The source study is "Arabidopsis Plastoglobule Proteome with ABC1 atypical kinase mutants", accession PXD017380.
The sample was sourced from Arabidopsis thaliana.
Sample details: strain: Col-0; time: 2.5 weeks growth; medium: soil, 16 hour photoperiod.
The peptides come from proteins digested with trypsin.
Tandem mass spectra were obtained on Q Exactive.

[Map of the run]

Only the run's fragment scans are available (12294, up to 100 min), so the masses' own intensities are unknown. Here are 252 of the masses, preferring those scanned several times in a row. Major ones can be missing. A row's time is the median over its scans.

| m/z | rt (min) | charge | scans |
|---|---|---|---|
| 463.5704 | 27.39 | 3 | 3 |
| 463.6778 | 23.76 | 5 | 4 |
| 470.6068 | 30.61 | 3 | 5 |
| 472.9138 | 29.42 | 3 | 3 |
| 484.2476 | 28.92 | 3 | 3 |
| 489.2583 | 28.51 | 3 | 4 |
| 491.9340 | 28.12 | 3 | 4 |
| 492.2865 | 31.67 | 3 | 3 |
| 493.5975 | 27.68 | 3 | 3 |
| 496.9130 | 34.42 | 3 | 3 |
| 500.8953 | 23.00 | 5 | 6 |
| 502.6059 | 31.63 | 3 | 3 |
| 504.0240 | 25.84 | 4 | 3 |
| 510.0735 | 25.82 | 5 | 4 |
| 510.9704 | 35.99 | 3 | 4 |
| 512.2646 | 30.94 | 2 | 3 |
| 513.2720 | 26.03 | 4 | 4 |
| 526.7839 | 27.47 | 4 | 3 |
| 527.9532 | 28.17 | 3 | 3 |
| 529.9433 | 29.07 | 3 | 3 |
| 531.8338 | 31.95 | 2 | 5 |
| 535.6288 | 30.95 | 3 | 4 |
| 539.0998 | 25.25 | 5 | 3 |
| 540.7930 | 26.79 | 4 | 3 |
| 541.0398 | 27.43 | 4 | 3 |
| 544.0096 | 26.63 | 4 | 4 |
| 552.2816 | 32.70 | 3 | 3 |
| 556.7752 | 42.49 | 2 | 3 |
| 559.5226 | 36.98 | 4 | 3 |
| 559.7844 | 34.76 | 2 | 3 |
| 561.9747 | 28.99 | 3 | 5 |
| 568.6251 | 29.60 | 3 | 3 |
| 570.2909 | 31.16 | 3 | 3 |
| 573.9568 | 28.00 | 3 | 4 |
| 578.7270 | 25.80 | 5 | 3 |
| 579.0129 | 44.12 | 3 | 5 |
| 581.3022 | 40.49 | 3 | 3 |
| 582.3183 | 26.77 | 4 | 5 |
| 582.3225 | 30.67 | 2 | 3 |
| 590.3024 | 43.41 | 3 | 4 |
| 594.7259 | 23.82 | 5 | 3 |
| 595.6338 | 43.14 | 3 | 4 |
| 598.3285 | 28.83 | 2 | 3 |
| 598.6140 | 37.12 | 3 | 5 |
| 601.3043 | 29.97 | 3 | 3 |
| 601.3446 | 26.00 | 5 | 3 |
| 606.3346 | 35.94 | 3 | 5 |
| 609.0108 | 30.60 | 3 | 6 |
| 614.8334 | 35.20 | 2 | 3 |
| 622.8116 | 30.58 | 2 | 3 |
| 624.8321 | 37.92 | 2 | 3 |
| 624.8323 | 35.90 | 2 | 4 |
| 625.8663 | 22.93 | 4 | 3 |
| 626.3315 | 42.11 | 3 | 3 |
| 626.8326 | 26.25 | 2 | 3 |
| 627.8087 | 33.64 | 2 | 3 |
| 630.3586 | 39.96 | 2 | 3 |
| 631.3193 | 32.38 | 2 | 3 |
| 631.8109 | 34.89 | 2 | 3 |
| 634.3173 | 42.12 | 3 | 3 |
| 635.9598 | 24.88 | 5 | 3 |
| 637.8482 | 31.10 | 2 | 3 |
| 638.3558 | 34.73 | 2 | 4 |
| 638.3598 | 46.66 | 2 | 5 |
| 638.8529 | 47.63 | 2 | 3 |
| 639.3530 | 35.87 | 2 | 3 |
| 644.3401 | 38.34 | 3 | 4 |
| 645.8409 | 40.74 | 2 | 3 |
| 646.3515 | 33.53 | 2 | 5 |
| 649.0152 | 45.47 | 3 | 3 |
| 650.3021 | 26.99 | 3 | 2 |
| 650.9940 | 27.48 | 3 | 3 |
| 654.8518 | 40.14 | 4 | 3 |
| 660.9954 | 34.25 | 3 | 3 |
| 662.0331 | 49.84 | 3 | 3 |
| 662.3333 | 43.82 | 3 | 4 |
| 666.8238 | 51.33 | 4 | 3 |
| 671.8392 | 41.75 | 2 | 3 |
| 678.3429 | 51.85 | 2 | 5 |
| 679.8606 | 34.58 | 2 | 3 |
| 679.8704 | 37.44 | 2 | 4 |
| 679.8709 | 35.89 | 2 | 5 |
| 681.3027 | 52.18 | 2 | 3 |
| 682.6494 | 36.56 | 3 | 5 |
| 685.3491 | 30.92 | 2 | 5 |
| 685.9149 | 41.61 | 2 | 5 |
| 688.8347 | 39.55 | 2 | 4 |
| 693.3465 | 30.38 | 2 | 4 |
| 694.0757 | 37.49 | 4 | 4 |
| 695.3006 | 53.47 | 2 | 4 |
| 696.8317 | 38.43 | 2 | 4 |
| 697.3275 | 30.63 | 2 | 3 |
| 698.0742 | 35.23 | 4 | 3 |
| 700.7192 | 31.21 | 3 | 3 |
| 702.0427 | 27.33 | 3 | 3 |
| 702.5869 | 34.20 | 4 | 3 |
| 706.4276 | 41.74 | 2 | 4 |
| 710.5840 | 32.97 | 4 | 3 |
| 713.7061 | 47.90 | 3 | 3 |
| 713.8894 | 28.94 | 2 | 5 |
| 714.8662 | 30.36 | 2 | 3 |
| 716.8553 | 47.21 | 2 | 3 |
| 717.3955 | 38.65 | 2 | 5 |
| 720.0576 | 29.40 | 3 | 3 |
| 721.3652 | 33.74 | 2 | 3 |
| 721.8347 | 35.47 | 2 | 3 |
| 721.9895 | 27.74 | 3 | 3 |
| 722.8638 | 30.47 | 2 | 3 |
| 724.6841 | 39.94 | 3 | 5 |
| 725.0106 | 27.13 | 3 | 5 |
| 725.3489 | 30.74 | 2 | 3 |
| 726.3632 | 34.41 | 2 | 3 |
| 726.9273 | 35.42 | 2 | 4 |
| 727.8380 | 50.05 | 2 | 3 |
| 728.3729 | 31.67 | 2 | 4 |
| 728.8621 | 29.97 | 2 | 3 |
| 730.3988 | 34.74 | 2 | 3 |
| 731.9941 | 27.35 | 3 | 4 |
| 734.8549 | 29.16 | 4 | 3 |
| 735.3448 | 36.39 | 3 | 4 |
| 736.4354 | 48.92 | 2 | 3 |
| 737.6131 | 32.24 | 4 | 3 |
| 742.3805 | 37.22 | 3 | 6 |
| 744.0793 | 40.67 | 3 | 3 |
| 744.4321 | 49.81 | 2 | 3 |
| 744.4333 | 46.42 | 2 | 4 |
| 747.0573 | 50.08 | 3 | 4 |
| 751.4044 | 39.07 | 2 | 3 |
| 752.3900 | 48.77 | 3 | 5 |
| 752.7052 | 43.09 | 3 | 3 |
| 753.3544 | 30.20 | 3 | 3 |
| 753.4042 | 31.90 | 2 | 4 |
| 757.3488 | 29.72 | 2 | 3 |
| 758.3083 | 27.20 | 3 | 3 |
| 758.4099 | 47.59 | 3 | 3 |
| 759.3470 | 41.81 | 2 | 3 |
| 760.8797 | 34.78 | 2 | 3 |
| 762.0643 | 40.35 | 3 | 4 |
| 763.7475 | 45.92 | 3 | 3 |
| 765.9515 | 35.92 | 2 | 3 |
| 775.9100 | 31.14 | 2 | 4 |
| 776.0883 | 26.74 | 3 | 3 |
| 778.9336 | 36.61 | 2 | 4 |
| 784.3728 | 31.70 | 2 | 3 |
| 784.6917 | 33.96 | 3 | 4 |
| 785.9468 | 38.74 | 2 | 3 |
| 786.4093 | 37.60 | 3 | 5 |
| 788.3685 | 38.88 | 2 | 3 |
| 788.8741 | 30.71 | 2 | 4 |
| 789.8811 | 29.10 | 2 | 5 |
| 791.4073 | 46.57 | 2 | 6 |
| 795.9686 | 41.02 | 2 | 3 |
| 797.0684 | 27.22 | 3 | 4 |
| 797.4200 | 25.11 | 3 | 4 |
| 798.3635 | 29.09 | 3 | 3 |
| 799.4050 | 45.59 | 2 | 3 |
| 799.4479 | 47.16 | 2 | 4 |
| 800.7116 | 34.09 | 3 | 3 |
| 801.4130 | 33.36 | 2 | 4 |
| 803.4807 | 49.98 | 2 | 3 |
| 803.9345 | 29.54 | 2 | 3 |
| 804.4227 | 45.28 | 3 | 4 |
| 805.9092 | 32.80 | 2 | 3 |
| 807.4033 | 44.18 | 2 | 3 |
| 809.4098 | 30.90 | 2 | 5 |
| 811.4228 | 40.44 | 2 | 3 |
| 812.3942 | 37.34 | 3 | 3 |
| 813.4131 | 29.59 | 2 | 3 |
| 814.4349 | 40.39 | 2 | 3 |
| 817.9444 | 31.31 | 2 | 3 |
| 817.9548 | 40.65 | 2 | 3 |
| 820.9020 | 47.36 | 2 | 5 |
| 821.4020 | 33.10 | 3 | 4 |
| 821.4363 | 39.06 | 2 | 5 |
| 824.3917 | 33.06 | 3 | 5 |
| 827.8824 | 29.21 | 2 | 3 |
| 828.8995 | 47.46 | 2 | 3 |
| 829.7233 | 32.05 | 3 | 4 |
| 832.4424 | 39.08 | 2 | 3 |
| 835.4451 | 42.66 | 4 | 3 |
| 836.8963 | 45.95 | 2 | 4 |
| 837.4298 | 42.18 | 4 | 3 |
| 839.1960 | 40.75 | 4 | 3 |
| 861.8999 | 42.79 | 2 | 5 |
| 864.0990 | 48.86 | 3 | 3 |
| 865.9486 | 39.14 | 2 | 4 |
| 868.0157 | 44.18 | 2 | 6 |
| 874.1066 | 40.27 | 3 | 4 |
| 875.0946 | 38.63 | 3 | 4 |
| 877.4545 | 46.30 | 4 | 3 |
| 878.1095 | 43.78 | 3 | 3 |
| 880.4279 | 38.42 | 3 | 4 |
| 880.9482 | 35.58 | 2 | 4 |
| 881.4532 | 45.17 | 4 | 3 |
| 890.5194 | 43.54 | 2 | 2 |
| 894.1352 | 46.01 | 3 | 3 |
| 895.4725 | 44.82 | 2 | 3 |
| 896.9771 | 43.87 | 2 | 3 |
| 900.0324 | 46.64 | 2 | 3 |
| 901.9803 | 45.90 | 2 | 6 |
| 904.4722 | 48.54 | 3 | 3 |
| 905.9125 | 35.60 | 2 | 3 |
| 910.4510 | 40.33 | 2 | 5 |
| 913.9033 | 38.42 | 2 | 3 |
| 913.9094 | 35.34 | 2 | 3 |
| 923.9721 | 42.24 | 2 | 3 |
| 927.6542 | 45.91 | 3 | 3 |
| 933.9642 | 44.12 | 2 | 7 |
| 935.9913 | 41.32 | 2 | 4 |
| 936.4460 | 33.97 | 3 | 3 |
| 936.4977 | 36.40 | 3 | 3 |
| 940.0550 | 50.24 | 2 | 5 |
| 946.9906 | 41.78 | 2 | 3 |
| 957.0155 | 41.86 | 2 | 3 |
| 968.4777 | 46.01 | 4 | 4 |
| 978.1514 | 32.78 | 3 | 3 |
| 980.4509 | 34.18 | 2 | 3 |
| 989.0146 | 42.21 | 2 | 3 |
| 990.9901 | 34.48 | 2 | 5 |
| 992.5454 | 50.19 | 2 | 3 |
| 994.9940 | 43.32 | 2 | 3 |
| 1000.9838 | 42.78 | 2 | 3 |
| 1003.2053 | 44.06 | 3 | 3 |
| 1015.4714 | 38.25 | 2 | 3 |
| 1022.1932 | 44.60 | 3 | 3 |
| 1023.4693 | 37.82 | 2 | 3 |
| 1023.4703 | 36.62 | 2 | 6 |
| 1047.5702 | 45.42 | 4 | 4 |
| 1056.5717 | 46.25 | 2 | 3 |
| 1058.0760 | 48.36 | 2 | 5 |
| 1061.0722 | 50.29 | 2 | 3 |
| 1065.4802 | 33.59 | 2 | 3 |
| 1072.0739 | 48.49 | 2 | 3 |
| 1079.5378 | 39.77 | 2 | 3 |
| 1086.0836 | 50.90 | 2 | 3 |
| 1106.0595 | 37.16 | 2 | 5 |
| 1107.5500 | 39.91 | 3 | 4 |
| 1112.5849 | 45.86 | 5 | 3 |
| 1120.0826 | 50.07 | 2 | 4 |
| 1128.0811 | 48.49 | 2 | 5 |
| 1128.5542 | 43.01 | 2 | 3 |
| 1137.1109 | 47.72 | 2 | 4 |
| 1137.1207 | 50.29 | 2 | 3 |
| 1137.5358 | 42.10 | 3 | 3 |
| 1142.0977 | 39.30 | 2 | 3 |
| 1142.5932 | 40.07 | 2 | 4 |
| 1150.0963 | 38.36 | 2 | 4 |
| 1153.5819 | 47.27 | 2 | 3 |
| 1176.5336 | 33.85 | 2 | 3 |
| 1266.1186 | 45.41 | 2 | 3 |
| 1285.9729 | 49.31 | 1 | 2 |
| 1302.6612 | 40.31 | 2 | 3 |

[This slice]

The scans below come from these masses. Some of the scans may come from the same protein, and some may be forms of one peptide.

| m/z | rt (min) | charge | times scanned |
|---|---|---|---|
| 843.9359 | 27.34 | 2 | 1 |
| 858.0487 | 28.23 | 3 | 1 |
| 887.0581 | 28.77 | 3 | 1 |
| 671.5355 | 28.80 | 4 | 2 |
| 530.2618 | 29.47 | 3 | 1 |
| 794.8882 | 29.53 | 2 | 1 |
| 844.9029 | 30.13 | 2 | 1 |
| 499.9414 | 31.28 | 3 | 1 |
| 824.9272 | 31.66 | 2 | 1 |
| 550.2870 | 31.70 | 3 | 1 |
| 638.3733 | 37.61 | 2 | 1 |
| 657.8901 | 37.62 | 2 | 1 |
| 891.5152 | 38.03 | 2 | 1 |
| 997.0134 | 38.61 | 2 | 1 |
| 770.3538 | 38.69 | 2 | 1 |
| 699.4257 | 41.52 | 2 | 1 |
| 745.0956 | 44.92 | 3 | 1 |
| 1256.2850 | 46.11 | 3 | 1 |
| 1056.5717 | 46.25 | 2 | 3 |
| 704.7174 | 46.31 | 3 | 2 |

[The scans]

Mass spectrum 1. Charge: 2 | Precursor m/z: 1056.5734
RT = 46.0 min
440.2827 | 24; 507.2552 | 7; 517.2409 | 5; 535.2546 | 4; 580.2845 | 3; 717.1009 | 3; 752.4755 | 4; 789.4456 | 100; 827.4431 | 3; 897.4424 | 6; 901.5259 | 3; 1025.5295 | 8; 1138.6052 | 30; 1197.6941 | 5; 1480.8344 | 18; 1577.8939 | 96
Putative peptide: ASGVGYPPWQAFVAQLPPVK (90%)
Source protein: hypothetical protein (AT9943_LOCUS16979, A0A7G2F1J5)
Interpreted peaks: 440.2827 [y(4)] | 752.4755 [y(7)] | 1197.6941 [y(11)] | 1480.8344 [y(13)] | 1577.8939 [y(14)] | 789.4456 [y(14)^2+] | 535.2546 [b(6)] | 517.2409 [b(6)-H2O] | 897.4424 [b(9)-H2O] | 507.2552 [a(6)]

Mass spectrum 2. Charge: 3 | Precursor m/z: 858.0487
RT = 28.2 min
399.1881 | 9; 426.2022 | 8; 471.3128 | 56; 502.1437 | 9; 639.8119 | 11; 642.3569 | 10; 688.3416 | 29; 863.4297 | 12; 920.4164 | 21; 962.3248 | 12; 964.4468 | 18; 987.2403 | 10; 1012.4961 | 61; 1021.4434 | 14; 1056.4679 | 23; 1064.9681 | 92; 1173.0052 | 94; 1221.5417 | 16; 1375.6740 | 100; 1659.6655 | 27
Putative peptide: INSESDSDSDFPHENQQGNPGLGK (90%)
Source protein: Maltose excess protein 1, chloroplastic (MEX1, Q9LF50)
Interpreted peaks: 642.3569 [y(7)] | 639.8119 [y(12)^2+] | 1375.6740 [y(13)] | 688.3416 [y(13)^2+] | 920.4164 [y(17)^2+] | 1021.4434 [y(19)^2+] | 1064.9681 [y(20)^2+] | 1173.0052 [y(22)^2+] | 426.2022 [b(4)-H2O]

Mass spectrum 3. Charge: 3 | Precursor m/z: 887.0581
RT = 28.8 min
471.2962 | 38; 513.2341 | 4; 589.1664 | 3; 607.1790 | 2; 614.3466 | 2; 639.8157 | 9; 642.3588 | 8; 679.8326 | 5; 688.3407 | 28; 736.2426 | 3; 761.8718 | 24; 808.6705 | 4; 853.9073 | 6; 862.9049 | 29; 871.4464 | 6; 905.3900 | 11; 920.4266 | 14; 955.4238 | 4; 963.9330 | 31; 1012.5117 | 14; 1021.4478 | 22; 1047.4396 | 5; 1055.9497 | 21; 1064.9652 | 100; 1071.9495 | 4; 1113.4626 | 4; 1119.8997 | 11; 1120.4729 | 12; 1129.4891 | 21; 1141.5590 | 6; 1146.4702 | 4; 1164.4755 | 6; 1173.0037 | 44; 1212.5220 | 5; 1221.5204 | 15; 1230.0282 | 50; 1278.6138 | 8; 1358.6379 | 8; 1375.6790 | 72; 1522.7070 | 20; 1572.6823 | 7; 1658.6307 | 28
Against scan 2, the neutral mass is about 87.03 Da heavier. The peaks in common include scan 2's y(7), y(12)^2+, y(13), y(13)^2+, y(17)^2+, y(19)^2+, y(20)^2+ and y(22)^2+.
Putative peptide: SINSESDSDSDFPHENQQGNPGLGK (99%)
Source protein: Maltose excess protein 1, chloroplastic (MEX1, Q9LF50)
Interpreted peaks: 471.2962 [y(5)] | 642.3588 [y(7)] | 1012.5117 [y(10)] | 1141.5590 [y(11)] | 1278.6138 [y(12)] | 639.8157 [y(12)^2+] | 1375.6790 [y(13)] | 688.3407 [y(13)^2+] | 761.8718 [y(14)^2+] | 862.9049 [y(16)^2+] | 920.4266 [y(17)^2+] | 963.9330 [y(18)^2+] | 1021.4478 [y(19)^2+] | 1064.9652 [y(20)^2+] | 1129.4891 [y(21)^2+] | 1173.0037 [y(22)^2+] | 1230.0282 [y(23)^2+] | 1358.6379 [y(13)-NH3] | 679.8326 [y(13)-NH3^2+] | 853.9073 [y(16)-H2O^2+] | 955.4238 [y(18)-NH3^2+] | 1055.9497 [y(20)-H2O^2+] | 1120.4729 [y(21)-H2O^2+] | 1164.4755 [y(22)-NH3^2+] | 1221.5204 [y(23)-NH3^2+] | 513.2341 [b(5)-H2O]

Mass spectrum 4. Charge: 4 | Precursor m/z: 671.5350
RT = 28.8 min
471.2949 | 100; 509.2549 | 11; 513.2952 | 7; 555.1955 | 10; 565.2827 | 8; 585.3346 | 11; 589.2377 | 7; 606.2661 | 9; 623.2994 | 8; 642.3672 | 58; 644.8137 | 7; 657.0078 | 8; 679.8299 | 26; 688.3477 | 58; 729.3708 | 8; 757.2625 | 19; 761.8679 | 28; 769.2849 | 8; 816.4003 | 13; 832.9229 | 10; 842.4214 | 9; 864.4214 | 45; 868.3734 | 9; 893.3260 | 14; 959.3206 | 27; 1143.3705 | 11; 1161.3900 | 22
Putative peptide: SINSESDSDSDFPHENQQGNPGLGK and an aluminium ion in place of three protons (+23.958 Da), position not fixed by the fragments (40%)
Source protein: Maltose excess protein 1, chloroplastic (MEX1, Q9LF50), if the peptide is right
Interpreted peaks: 471.2949 [y(5)] | 585.3346 [y(6)] | 642.3672 [y(7)] | 688.3477 [y(13)^2+] | 761.8679 [y(14)^2+] | 555.1955 [b(5)] | 757.2625 [b(7)] | 959.3206 [b(9)] | 1161.3900 [b(11)] | 893.3260 [b(16)^2+] | 679.8299 [y(13)-NH3^2+] | 1143.3705 [b(11)-H2O] | 606.2661 [int. PHENQ]

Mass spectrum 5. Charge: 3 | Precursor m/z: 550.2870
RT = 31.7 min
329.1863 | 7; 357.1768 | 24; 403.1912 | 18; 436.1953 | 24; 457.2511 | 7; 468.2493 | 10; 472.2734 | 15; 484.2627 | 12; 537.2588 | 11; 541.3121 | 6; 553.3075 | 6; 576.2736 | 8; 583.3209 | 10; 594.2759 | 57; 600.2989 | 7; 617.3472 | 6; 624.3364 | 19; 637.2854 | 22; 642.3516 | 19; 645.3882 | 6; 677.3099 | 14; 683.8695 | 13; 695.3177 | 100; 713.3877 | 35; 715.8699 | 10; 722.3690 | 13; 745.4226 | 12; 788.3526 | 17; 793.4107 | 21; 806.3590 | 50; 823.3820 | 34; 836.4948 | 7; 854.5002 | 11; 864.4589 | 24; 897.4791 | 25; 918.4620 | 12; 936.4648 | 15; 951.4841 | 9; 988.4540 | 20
Putative peptide: VEQITAALQTGTSSDK (99%)
Source protein: Beta carbonic anhydrase 1, chloroplastic (BCA1, P27140)
Interpreted peaks: 436.1953 [y(4)] | 537.2588 [y(5)] | 594.2759 [y(6)] | 695.3177 [y(7)] | 823.3820 [y(8)] | 936.4648 [y(9)] | 357.1768 [b(3)] | 642.3516 [b(6)] | 713.3877 [b(7)] | 576.2736 [y(6)-H2O] | 677.3099 [y(7)-H2O] | 806.3590 [y(8)-NH3] | 403.1912 [y(8)-H2O^2+] | 918.4620 [y(9)-H2O] | 553.3075 [b(5)-H2O] | 624.3364 [b(6)-H2O] | 329.1863 [a(3)]

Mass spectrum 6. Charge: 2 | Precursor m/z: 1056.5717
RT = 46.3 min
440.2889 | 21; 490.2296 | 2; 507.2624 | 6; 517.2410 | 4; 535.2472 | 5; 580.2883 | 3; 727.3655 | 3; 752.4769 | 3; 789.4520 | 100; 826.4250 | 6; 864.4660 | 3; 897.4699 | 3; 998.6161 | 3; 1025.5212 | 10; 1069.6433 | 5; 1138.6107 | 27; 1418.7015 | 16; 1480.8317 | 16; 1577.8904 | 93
Same precursor as scan 1 and at about the same time. The peaks in common include scan 1's b(6), y(4), y(7), y(13), y(14) and y(14)^2+.
Putative peptide: ASGVGYPPWQAFVAQLPPVK (90%)
Source protein: hypothetical protein (AT9943_LOCUS16979, A0A7G2F1J5)
Interpreted peaks: 440.2889 [y(4)] | 752.4769 [y(7)] | 998.6161 [y(9)] | 1069.6433 [y(10)] | 1480.8317 [y(13)] | 1577.8904 [y(14)] | 789.4520 [y(14)^2+] | 535.2472 [b(6)] | 517.2410 [b(6)-H2O] | 507.2624 [a(6)] | 580.2883 [int. PPWQA]

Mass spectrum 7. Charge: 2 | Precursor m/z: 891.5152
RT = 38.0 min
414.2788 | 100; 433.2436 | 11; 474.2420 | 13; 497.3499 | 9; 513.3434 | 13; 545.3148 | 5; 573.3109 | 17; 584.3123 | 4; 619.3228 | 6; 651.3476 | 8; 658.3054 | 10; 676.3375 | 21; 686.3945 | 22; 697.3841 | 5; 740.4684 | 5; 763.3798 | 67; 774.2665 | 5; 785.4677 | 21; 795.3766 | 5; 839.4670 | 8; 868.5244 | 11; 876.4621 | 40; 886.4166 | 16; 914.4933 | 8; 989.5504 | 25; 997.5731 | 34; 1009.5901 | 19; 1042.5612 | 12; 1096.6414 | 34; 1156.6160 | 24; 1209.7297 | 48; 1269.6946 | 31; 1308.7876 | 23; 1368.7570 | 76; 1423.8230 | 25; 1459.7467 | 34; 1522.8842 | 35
Putative peptide: KMVDVLVEQNIVPGIK (99%)
Source protein: Fructose-bisphosphate aldolase 2, chloroplastic (FBA2, Q944G9) (or a close relative)
Interpreted peaks: 414.2788 [y(4)] | 513.3434 [y(5)] | 740.4684 [y(7)] | 868.5244 [y(8)] | 997.5731 [y(9)] | 1096.6414 [y(10)] | 1209.7297 [y(11)] | 1308.7876 [y(12)] | 1423.8230 [y(13)] | 1522.8842 [y(14)] | 474.2420 [b(4)] | 573.3109 [b(5)] | 686.3945 [b(6)] | 785.4677 [b(7)] | 914.4933 [b(8)] | 1042.5612 [b(9)] | 1156.6160 [b(10)] | 1269.6946 [b(11)] | 1368.7570 [b(12)] | 545.3148 [a(5)]

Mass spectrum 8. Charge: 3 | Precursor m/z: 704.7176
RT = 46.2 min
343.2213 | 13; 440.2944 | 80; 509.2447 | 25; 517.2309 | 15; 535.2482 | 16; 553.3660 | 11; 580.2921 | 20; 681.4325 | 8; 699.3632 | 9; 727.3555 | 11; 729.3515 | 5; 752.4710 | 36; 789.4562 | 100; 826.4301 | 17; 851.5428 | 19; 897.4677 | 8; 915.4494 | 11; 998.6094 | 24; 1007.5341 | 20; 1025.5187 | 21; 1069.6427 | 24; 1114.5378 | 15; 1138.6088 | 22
Same neutral mass as scan 1, in a different charge state and at about the same time. Shared peaks include scan 1's b(6), y(4), y(7) and y(14)^2+.
Putative peptide: ASGVGYPPWQAFVAQLPPVK (99%)
Source protein: hypothetical protein (AT9943_LOCUS16979, A0A7G2F1J5)
Interpreted peaks: 440.2944 [y(4)] | 553.3660 [y(5)] | 681.4325 [y(6)] | 752.4710 [y(7)] | 851.5428 [y(8)] | 998.6094 [y(9)] | 1069.6427 [y(10)] | 789.4562 [y(14)^2+] | 535.2482 [b(6)] | 729.3515 [b(8)] | 915.4494 [b(9)] | 1114.5378 [b(11)] | 517.2309 [b(6)-H2O] | 580.2921 [int. PPWQA] | 727.3555 [int. PPWQAF]

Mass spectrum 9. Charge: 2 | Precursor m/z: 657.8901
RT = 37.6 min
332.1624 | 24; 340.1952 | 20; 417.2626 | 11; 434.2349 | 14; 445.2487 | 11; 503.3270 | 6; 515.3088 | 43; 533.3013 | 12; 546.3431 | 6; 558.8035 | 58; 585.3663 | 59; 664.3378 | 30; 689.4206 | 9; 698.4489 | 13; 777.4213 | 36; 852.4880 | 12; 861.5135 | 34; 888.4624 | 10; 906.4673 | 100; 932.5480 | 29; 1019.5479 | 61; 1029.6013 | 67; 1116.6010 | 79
Putative peptide: SVVPAYIPIVEK (90%)
Source protein: Coproporphyrinogen-III oxidase 1, chloroplastic (CPX1, Q9LR75)
Interpreted peaks: 585.3663 [y(5)] | 698.4489 [y(6)] | 861.5135 [y(7)] | 932.5480 [y(8)] | 1029.6013 [y(9)] | 515.3088 [y(9)^2+] | 332.1624 [int. PAY] | 445.2487 [int. PAYI]

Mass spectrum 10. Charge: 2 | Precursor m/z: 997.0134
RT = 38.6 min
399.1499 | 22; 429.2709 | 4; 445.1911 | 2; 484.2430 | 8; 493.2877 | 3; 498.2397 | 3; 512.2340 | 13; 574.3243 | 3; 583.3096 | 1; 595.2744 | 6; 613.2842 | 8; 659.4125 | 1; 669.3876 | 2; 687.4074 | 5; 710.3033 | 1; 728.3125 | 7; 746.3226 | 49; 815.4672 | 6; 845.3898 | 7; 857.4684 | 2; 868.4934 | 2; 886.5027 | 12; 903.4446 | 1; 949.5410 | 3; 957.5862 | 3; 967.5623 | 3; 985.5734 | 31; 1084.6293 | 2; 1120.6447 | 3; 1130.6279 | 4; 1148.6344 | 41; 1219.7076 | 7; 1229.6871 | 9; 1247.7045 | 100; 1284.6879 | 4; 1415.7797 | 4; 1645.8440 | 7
Putative peptide: [Gln->pyro-Glu]-QPVDRLLEITVNNNDRN (60%)
Source protein: Probable E3 ubiquitin-protein ligase LUL2 (LUL2, Q9LFH6), if the peptide is right
Interpreted peaks: 746.3226 [y(6)] | 845.3898 [y(7)] | 1148.6344 [b(10)] | 1247.7045 [b(11)] | 728.3125 [y(6)-H2O] | 1130.6279 [b(10)-H2O] | 1229.6871 [b(11)-H2O] | 1219.7076 [a(11)]

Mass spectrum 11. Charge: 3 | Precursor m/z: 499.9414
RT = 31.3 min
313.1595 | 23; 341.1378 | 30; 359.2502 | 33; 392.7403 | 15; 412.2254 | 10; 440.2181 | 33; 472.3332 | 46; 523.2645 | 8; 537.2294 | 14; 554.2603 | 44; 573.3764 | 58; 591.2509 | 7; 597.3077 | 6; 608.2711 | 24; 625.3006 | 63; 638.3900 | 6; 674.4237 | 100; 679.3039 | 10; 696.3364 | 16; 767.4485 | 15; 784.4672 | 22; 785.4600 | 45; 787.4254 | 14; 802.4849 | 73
Putative peptide: PENVNAAQTTLLAR (99%)
Source protein: Fructose-bisphosphate aldolase 2, chloroplastic (FBA2, Q944G9)
Interpreted peaks: 472.3332 [y(4)] | 573.3764 [y(5)] | 674.4237 [y(6)] | 802.4849 [y(7)] | 440.2181 [b(4)] | 554.2603 [b(5)] | 625.3006 [b(6)] | 696.3364 [b(7)] | 784.4672 [y(7)-H2O] | 785.4600 [y(7)-NH3] | 392.7403 [y(7)-H2O^2+] | 537.2294 [b(5)-NH3] | 608.2711 [b(6)-NH3] | 679.3039 [b(7)-NH3] | 412.2254 [a(4)] | 597.3077 [a(6)]

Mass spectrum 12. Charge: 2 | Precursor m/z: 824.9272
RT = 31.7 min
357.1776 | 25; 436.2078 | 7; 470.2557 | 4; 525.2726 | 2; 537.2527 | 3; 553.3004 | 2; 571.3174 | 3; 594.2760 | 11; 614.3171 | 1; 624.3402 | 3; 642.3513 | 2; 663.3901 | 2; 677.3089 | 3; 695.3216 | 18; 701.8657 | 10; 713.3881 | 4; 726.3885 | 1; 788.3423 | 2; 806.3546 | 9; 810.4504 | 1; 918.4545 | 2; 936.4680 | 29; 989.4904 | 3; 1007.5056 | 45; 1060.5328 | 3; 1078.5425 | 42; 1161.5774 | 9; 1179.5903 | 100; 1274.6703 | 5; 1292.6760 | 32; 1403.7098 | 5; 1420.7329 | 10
Same neutral mass as scan 5, in a different charge state and at about the same time. The peaks in common include scan 5's b(3), b(6), b(7), y(5), y(6), y(7) and y(9).
Putative peptide: VEQITAALQTGTSSDK (99%)
Source protein: Beta carbonic anhydrase 1, chloroplastic (BCA1, P27140)
Interpreted peaks: 436.2078 [y(4)] | 537.2527 [y(5)] | 594.2760 [y(6)] | 695.3216 [y(7)] | 936.4680 [y(9)] | 1007.5056 [y(10)] | 1078.5425 [y(11)] | 1179.5903 [y(12)] | 1292.6760 [y(13)] | 1420.7329 [y(14)] | 357.1776 [b(3)] | 470.2557 [b(4)] | 571.3174 [b(5)] | 642.3513 [b(6)] | 713.3881 [b(7)] | 677.3089 [y(7)-H2O] | 806.3546 [y(8)-NH3] | 918.4545 [y(9)-H2O] | 989.4904 [y(10)-H2O] | 1060.5328 [y(11)-H2O] | 1161.5774 [y(12)-H2O] | 1274.6703 [y(13)-H2O] | 1403.7098 [y(14)-NH3] | 701.8657 [y(14)-H2O^2+] | 553.3004 [b(5)-H2O] | 624.3402 [b(6)-H2O]

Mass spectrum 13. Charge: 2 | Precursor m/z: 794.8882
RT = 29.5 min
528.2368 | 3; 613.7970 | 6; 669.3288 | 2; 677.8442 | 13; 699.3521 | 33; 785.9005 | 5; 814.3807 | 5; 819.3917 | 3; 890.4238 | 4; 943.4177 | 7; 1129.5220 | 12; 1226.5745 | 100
Putative peptide: FSKPSVEDPYYTR (99%)
Source protein: Chloroplastic import inner membrane translocase subunit HP30-2 (HP30-2, Q9FLT9)
Interpreted peaks: 699.3521 [y(5)] | 814.3807 [y(6)] | 943.4177 [y(7)] | 1129.5220 [y(9)] | 1226.5745 [y(10)] | 613.7970 [y(10)^2+] | 677.8442 [y(11)^2+] | 890.4238 [b(8)] | 669.3288 [y(11)-NH3^2+] | 785.9005 [p-H2O^2+] | 528.2368 [int. PSVED]

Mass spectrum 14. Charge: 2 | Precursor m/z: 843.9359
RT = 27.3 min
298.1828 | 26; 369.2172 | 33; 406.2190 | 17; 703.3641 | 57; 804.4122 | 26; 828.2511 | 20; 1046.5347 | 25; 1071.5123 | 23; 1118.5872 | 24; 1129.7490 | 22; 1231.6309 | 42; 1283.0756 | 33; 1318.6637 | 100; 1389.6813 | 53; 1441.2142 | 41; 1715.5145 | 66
Putative peptide: TPVASNAEITPAESATK (90%)
Source protein: Vacuolar protein sorting-associated protein 20 homolog 1 (VPS20.1, Q8GXN6)
Interpreted peaks: 703.3641 [y(7)] | 804.4122 [y(8)] | 1046.5347 [y(10)] | 1231.6309 [y(12)] | 1318.6637 [y(13)] | 1389.6813 [y(14)] | 369.2172 [b(4)]

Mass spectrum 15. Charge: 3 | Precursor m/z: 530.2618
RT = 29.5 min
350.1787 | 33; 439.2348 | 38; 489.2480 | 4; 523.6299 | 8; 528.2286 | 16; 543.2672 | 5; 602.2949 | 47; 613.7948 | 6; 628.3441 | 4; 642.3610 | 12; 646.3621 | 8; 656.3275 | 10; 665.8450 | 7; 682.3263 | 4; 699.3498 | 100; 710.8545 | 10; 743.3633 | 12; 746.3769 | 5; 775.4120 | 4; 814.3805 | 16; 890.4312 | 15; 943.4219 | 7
Same neutral mass as scan 13, in a different charge state and at about the same time. Recurring here: scan 13's b(8), y(5), y(6), y(7) and y(10)^2+.
Putative peptide: FSKPSVEDPYYTR (99%)
Source protein: Chloroplastic import inner membrane translocase subunit HP30-2 (HP30-2, Q9FLT9)
Interpreted peaks: 439.2348 [y(3)] | 602.2949 [y(4)] | 699.3498 [y(5)] | 350.1787 [y(5)^2+] | 814.3805 [y(6)] | 943.4219 [y(7)] | 613.7948 [y(10)^2+] | 646.3621 [b(6)] | 775.4120 [b(7)] | 890.4312 [b(8)] | 682.3263 [y(5)-NH3] | 628.3441 [b(6)-H2O]

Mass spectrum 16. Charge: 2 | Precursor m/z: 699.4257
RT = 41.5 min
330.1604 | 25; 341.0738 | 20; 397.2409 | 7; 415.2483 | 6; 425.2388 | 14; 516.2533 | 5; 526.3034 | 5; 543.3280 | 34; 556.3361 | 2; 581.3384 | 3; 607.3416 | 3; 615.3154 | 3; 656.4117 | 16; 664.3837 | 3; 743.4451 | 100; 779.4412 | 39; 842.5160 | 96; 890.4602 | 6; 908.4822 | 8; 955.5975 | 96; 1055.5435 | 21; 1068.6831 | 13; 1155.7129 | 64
Putative peptide: IESILVSLPLSAR (99%)
Source protein: Coproporphyrinogen-III oxidase 1, chloroplastic (CPX1, Q9LR75)
Interpreted peaks: 543.3280 [y(5)] | 656.4117 [y(6)] | 743.4451 [y(7)] | 842.5160 [y(8)] | 955.5975 [y(9)] | 1068.6831 [y(10)] | 1155.7129 [y(11)] | 556.3361 [b(5)] | 526.3034 [y(5)-NH3] | 425.2388 [b(4)-H2O]

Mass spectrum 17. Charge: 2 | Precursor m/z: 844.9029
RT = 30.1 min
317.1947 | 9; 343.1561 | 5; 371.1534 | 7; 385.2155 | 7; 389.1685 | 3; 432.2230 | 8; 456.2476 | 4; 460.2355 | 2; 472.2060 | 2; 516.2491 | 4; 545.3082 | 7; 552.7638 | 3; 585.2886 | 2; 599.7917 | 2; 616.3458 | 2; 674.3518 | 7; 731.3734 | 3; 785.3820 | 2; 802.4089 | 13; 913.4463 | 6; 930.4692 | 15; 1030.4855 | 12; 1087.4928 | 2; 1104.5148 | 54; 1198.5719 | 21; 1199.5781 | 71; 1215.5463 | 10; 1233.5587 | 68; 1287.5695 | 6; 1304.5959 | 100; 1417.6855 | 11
Putative peptide: AAEIAEC[Propionamide]QQEIDAAR (90%)
Source protein: Homer protein (AXX17_At4g27900, A0A178UWF6)
Interpreted peaks: 317.1947 [y(3)] | 432.2230 [y(4)] | 545.3082 [y(5)] | 674.3518 [y(6)] | 802.4089 [y(7)] | 930.4692 [y(8)] | 1104.5148 [y(9)] | 552.7638 [y(9)^2+] | 1233.5587 [y(10)] | 1304.5959 [y(11)] | 1417.6855 [y(12)] | 456.2476 [b(5)] | 585.2886 [b(6)] | 785.3820 [y(7)-NH3] | 913.4463 [y(8)-NH3] | 1087.4928 [y(9)-NH3] | 1215.5463 [y(10)-H2O] | 1287.5695 [y(11)-NH3]

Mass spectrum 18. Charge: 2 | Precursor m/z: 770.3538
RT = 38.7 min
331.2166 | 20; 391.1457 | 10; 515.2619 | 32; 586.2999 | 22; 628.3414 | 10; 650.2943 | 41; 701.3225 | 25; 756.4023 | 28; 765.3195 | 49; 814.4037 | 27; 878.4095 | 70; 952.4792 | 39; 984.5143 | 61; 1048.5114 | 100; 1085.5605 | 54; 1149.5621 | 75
Putative peptide: GM[Oxidation]WTGLLDGM[Oxidation]DGRV (90%)
Source protein: hypothetical protein (AT9943_LOCUS16979, A0A7G2F1J5)
Interpreted peaks: 650.2943 [y(6)] | 765.3195 [y(7)] | 878.4095 [y(8)] | 1048.5114 [y(10)] | 1149.5621 [y(11)] | 391.1457 [b(3)] | 586.2999 [y(6)-CH4SO] | 701.3225 [y(7)-CH4SO] | 814.4037 [y(8)-CH4SO] | 984.5143 [y(10)-CH4SO] | 1085.5605 [y(11)-CH4SO]

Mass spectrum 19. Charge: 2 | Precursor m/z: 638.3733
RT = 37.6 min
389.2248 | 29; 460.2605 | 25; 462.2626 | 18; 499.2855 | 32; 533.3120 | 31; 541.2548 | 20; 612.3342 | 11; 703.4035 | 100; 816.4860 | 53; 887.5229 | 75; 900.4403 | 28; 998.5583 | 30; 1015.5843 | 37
Putative peptide: FLQAIGLATDVK (90%)
Source protein: Palmitoyl-monogalactosyldiacylglycerol delta-7 desaturase, chloroplastic (ADS3, Q949X0)
Interpreted peaks: 462.2626 [y(4)] | 703.4035 [y(7)] | 816.4860 [y(8)] | 887.5229 [y(9)] | 1015.5843 [y(10)] | 389.2248 [b(3)] | 460.2605 [b(4)] | 998.5583 [y(10)-NH3] | 499.2855 [y(10)-H2O^2+]

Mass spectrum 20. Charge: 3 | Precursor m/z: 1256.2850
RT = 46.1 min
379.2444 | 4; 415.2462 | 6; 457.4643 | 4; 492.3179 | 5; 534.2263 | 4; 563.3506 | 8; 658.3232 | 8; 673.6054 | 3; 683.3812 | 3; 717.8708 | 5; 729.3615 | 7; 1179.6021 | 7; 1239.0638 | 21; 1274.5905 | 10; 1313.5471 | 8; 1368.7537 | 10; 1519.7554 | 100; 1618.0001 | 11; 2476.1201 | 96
Putative peptide: NEPVFAAPAPIIAPYWSEEM[Oxidation]GTEAYDEAIEALKK (60%)
Source protein: Beta carbonic anhydrase 1, chloroplastic (BCA1, P27140), if the peptide is right
Interpreted peaks: 1179.6021 [y(10)] | 2476.1201 [y(21)] | 1519.7554 [y(27)^2+] | 658.3232 [b(6)] | 729.3615 [b(7)] | 492.3179 [int. PAPII]

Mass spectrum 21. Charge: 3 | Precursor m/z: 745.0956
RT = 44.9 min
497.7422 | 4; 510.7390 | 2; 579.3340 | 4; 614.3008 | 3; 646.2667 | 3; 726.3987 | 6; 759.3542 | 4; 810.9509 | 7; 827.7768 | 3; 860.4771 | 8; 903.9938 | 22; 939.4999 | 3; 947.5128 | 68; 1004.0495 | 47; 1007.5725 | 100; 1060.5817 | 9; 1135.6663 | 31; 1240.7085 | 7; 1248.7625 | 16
Putative peptide: LLISSVEDQLKPALFYLQR (99%)
Source protein: hypothetical protein (AXX17_At2g31170, A0A178VQZ0)
Interpreted peaks: 579.3340 [y(4)] | 726.3987 [y(5)] | 1007.5725 [y(8)] | 1135.6663 [y(9)] | 1248.7625 [y(10)] | 810.9509 [y(13)^2+] | 860.4771 [y(14)^2+] | 903.9938 [y(15)^2+] | 947.5128 [y(16)^2+] | 1004.0495 [y(17)^2+] | 1060.5817 [y(18)^2+]

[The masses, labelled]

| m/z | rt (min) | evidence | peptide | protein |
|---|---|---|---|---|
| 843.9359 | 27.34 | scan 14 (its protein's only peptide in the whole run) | TPVASNAEITPAESATK | VPS20.1 (rests on one peptide) |
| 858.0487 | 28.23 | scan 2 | INSESDSDSDFPHENQQGNPGLGK | MEX1 |
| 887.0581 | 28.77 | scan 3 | SINSESDSDSDFPHENQQGNPGLGK | MEX1 |
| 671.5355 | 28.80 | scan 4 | SINSESDSDSDFPHENQQGNPGLGK with an aluminium ion in place of three protons (+23.958 Da) (unlocalised) (only a guess) | MEX1, if the peptide is right |
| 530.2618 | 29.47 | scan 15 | FSKPSVEDPYYTR | HP30-2 |
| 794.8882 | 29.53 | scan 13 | FSKPSVEDPYYTR | HP30-2 |
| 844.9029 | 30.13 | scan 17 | AAEIAEC[Propionamide]QQEIDAAR | Homer protein (A0A178UWF6) |
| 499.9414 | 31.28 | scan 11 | PENVNAAQTTLLAR | FBA2 |
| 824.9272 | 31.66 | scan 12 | VEQITAALQTGTSSDK | BCA1 |
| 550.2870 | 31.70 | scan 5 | VEQITAALQTGTSSDK | BCA1 |
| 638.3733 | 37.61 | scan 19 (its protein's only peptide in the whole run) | FLQAIGLATDVK | ADS3 (rests on one peptide) |
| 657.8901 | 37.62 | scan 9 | SVVPAYIPIVEK | CPX1 |
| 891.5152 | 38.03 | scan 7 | KMVDVLVEQNIVPGIK | FBA2 (or a close relative) |
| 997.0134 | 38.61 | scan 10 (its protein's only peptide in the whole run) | [Gln->pyro-Glu]-QPVDRLLEITVNNNDRN (uncertain) | LUL2, if the peptide is right (rests on one peptide) |
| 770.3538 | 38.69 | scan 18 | GM[Oxidation]WTGLLDGM[Oxidation]DGRV | hypothetical protein (A0A7G2F1J5) |
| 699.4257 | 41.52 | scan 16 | IESILVSLPLSAR | CPX1 |
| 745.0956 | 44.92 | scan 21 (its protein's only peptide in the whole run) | LLISSVEDQLKPALFYLQR | hypothetical protein (A0A178VQZ0) (rests on one peptide) |
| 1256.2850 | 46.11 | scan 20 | NEPVFAAPAPIIAPYWSEEM[Oxidation]GTEAYDEAIEALKK (uncertain) | BCA1, if the peptide is right |
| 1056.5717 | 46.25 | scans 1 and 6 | ASGVGYPPWQAFVAQLPPVK | hypothetical protein (A0A7G2F1J5) |
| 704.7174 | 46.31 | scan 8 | ASGVGYPPWQAFVAQLPPVK | hypothetical protein (A0A7G2F1J5) |

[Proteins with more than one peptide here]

- Scans 1, 6, 8 and 18: 2 peptides of hypothetical protein (AT9943_LOCUS16979, A0A7G2F1J5). These scans cover residues 476-509 of its 509 residues.
- Scans 2 and 3: 2 peptides of Maltose excess protein 1, chloroplastic (MEX1, Q9LF50). These scans cover residues 71-95 of its 415 residues. Scan 4 may belong here too.
- Scans 7 and 11: 2 peptides of Fructose-bisphosphate aldolase 2, chloroplastic (FBA2, Q944G9). These scans cover residues 131-146 and 353-366 of its 398 residues. 1 of the peptides could also come from a close relative.
- Scans 9 and 16: 2 peptides of Coproporphyrinogen-III oxidase 1, chloroplastic (CPX1, Q9LR75). These scans cover residues 294-305 and 347-359 of its 386 residues.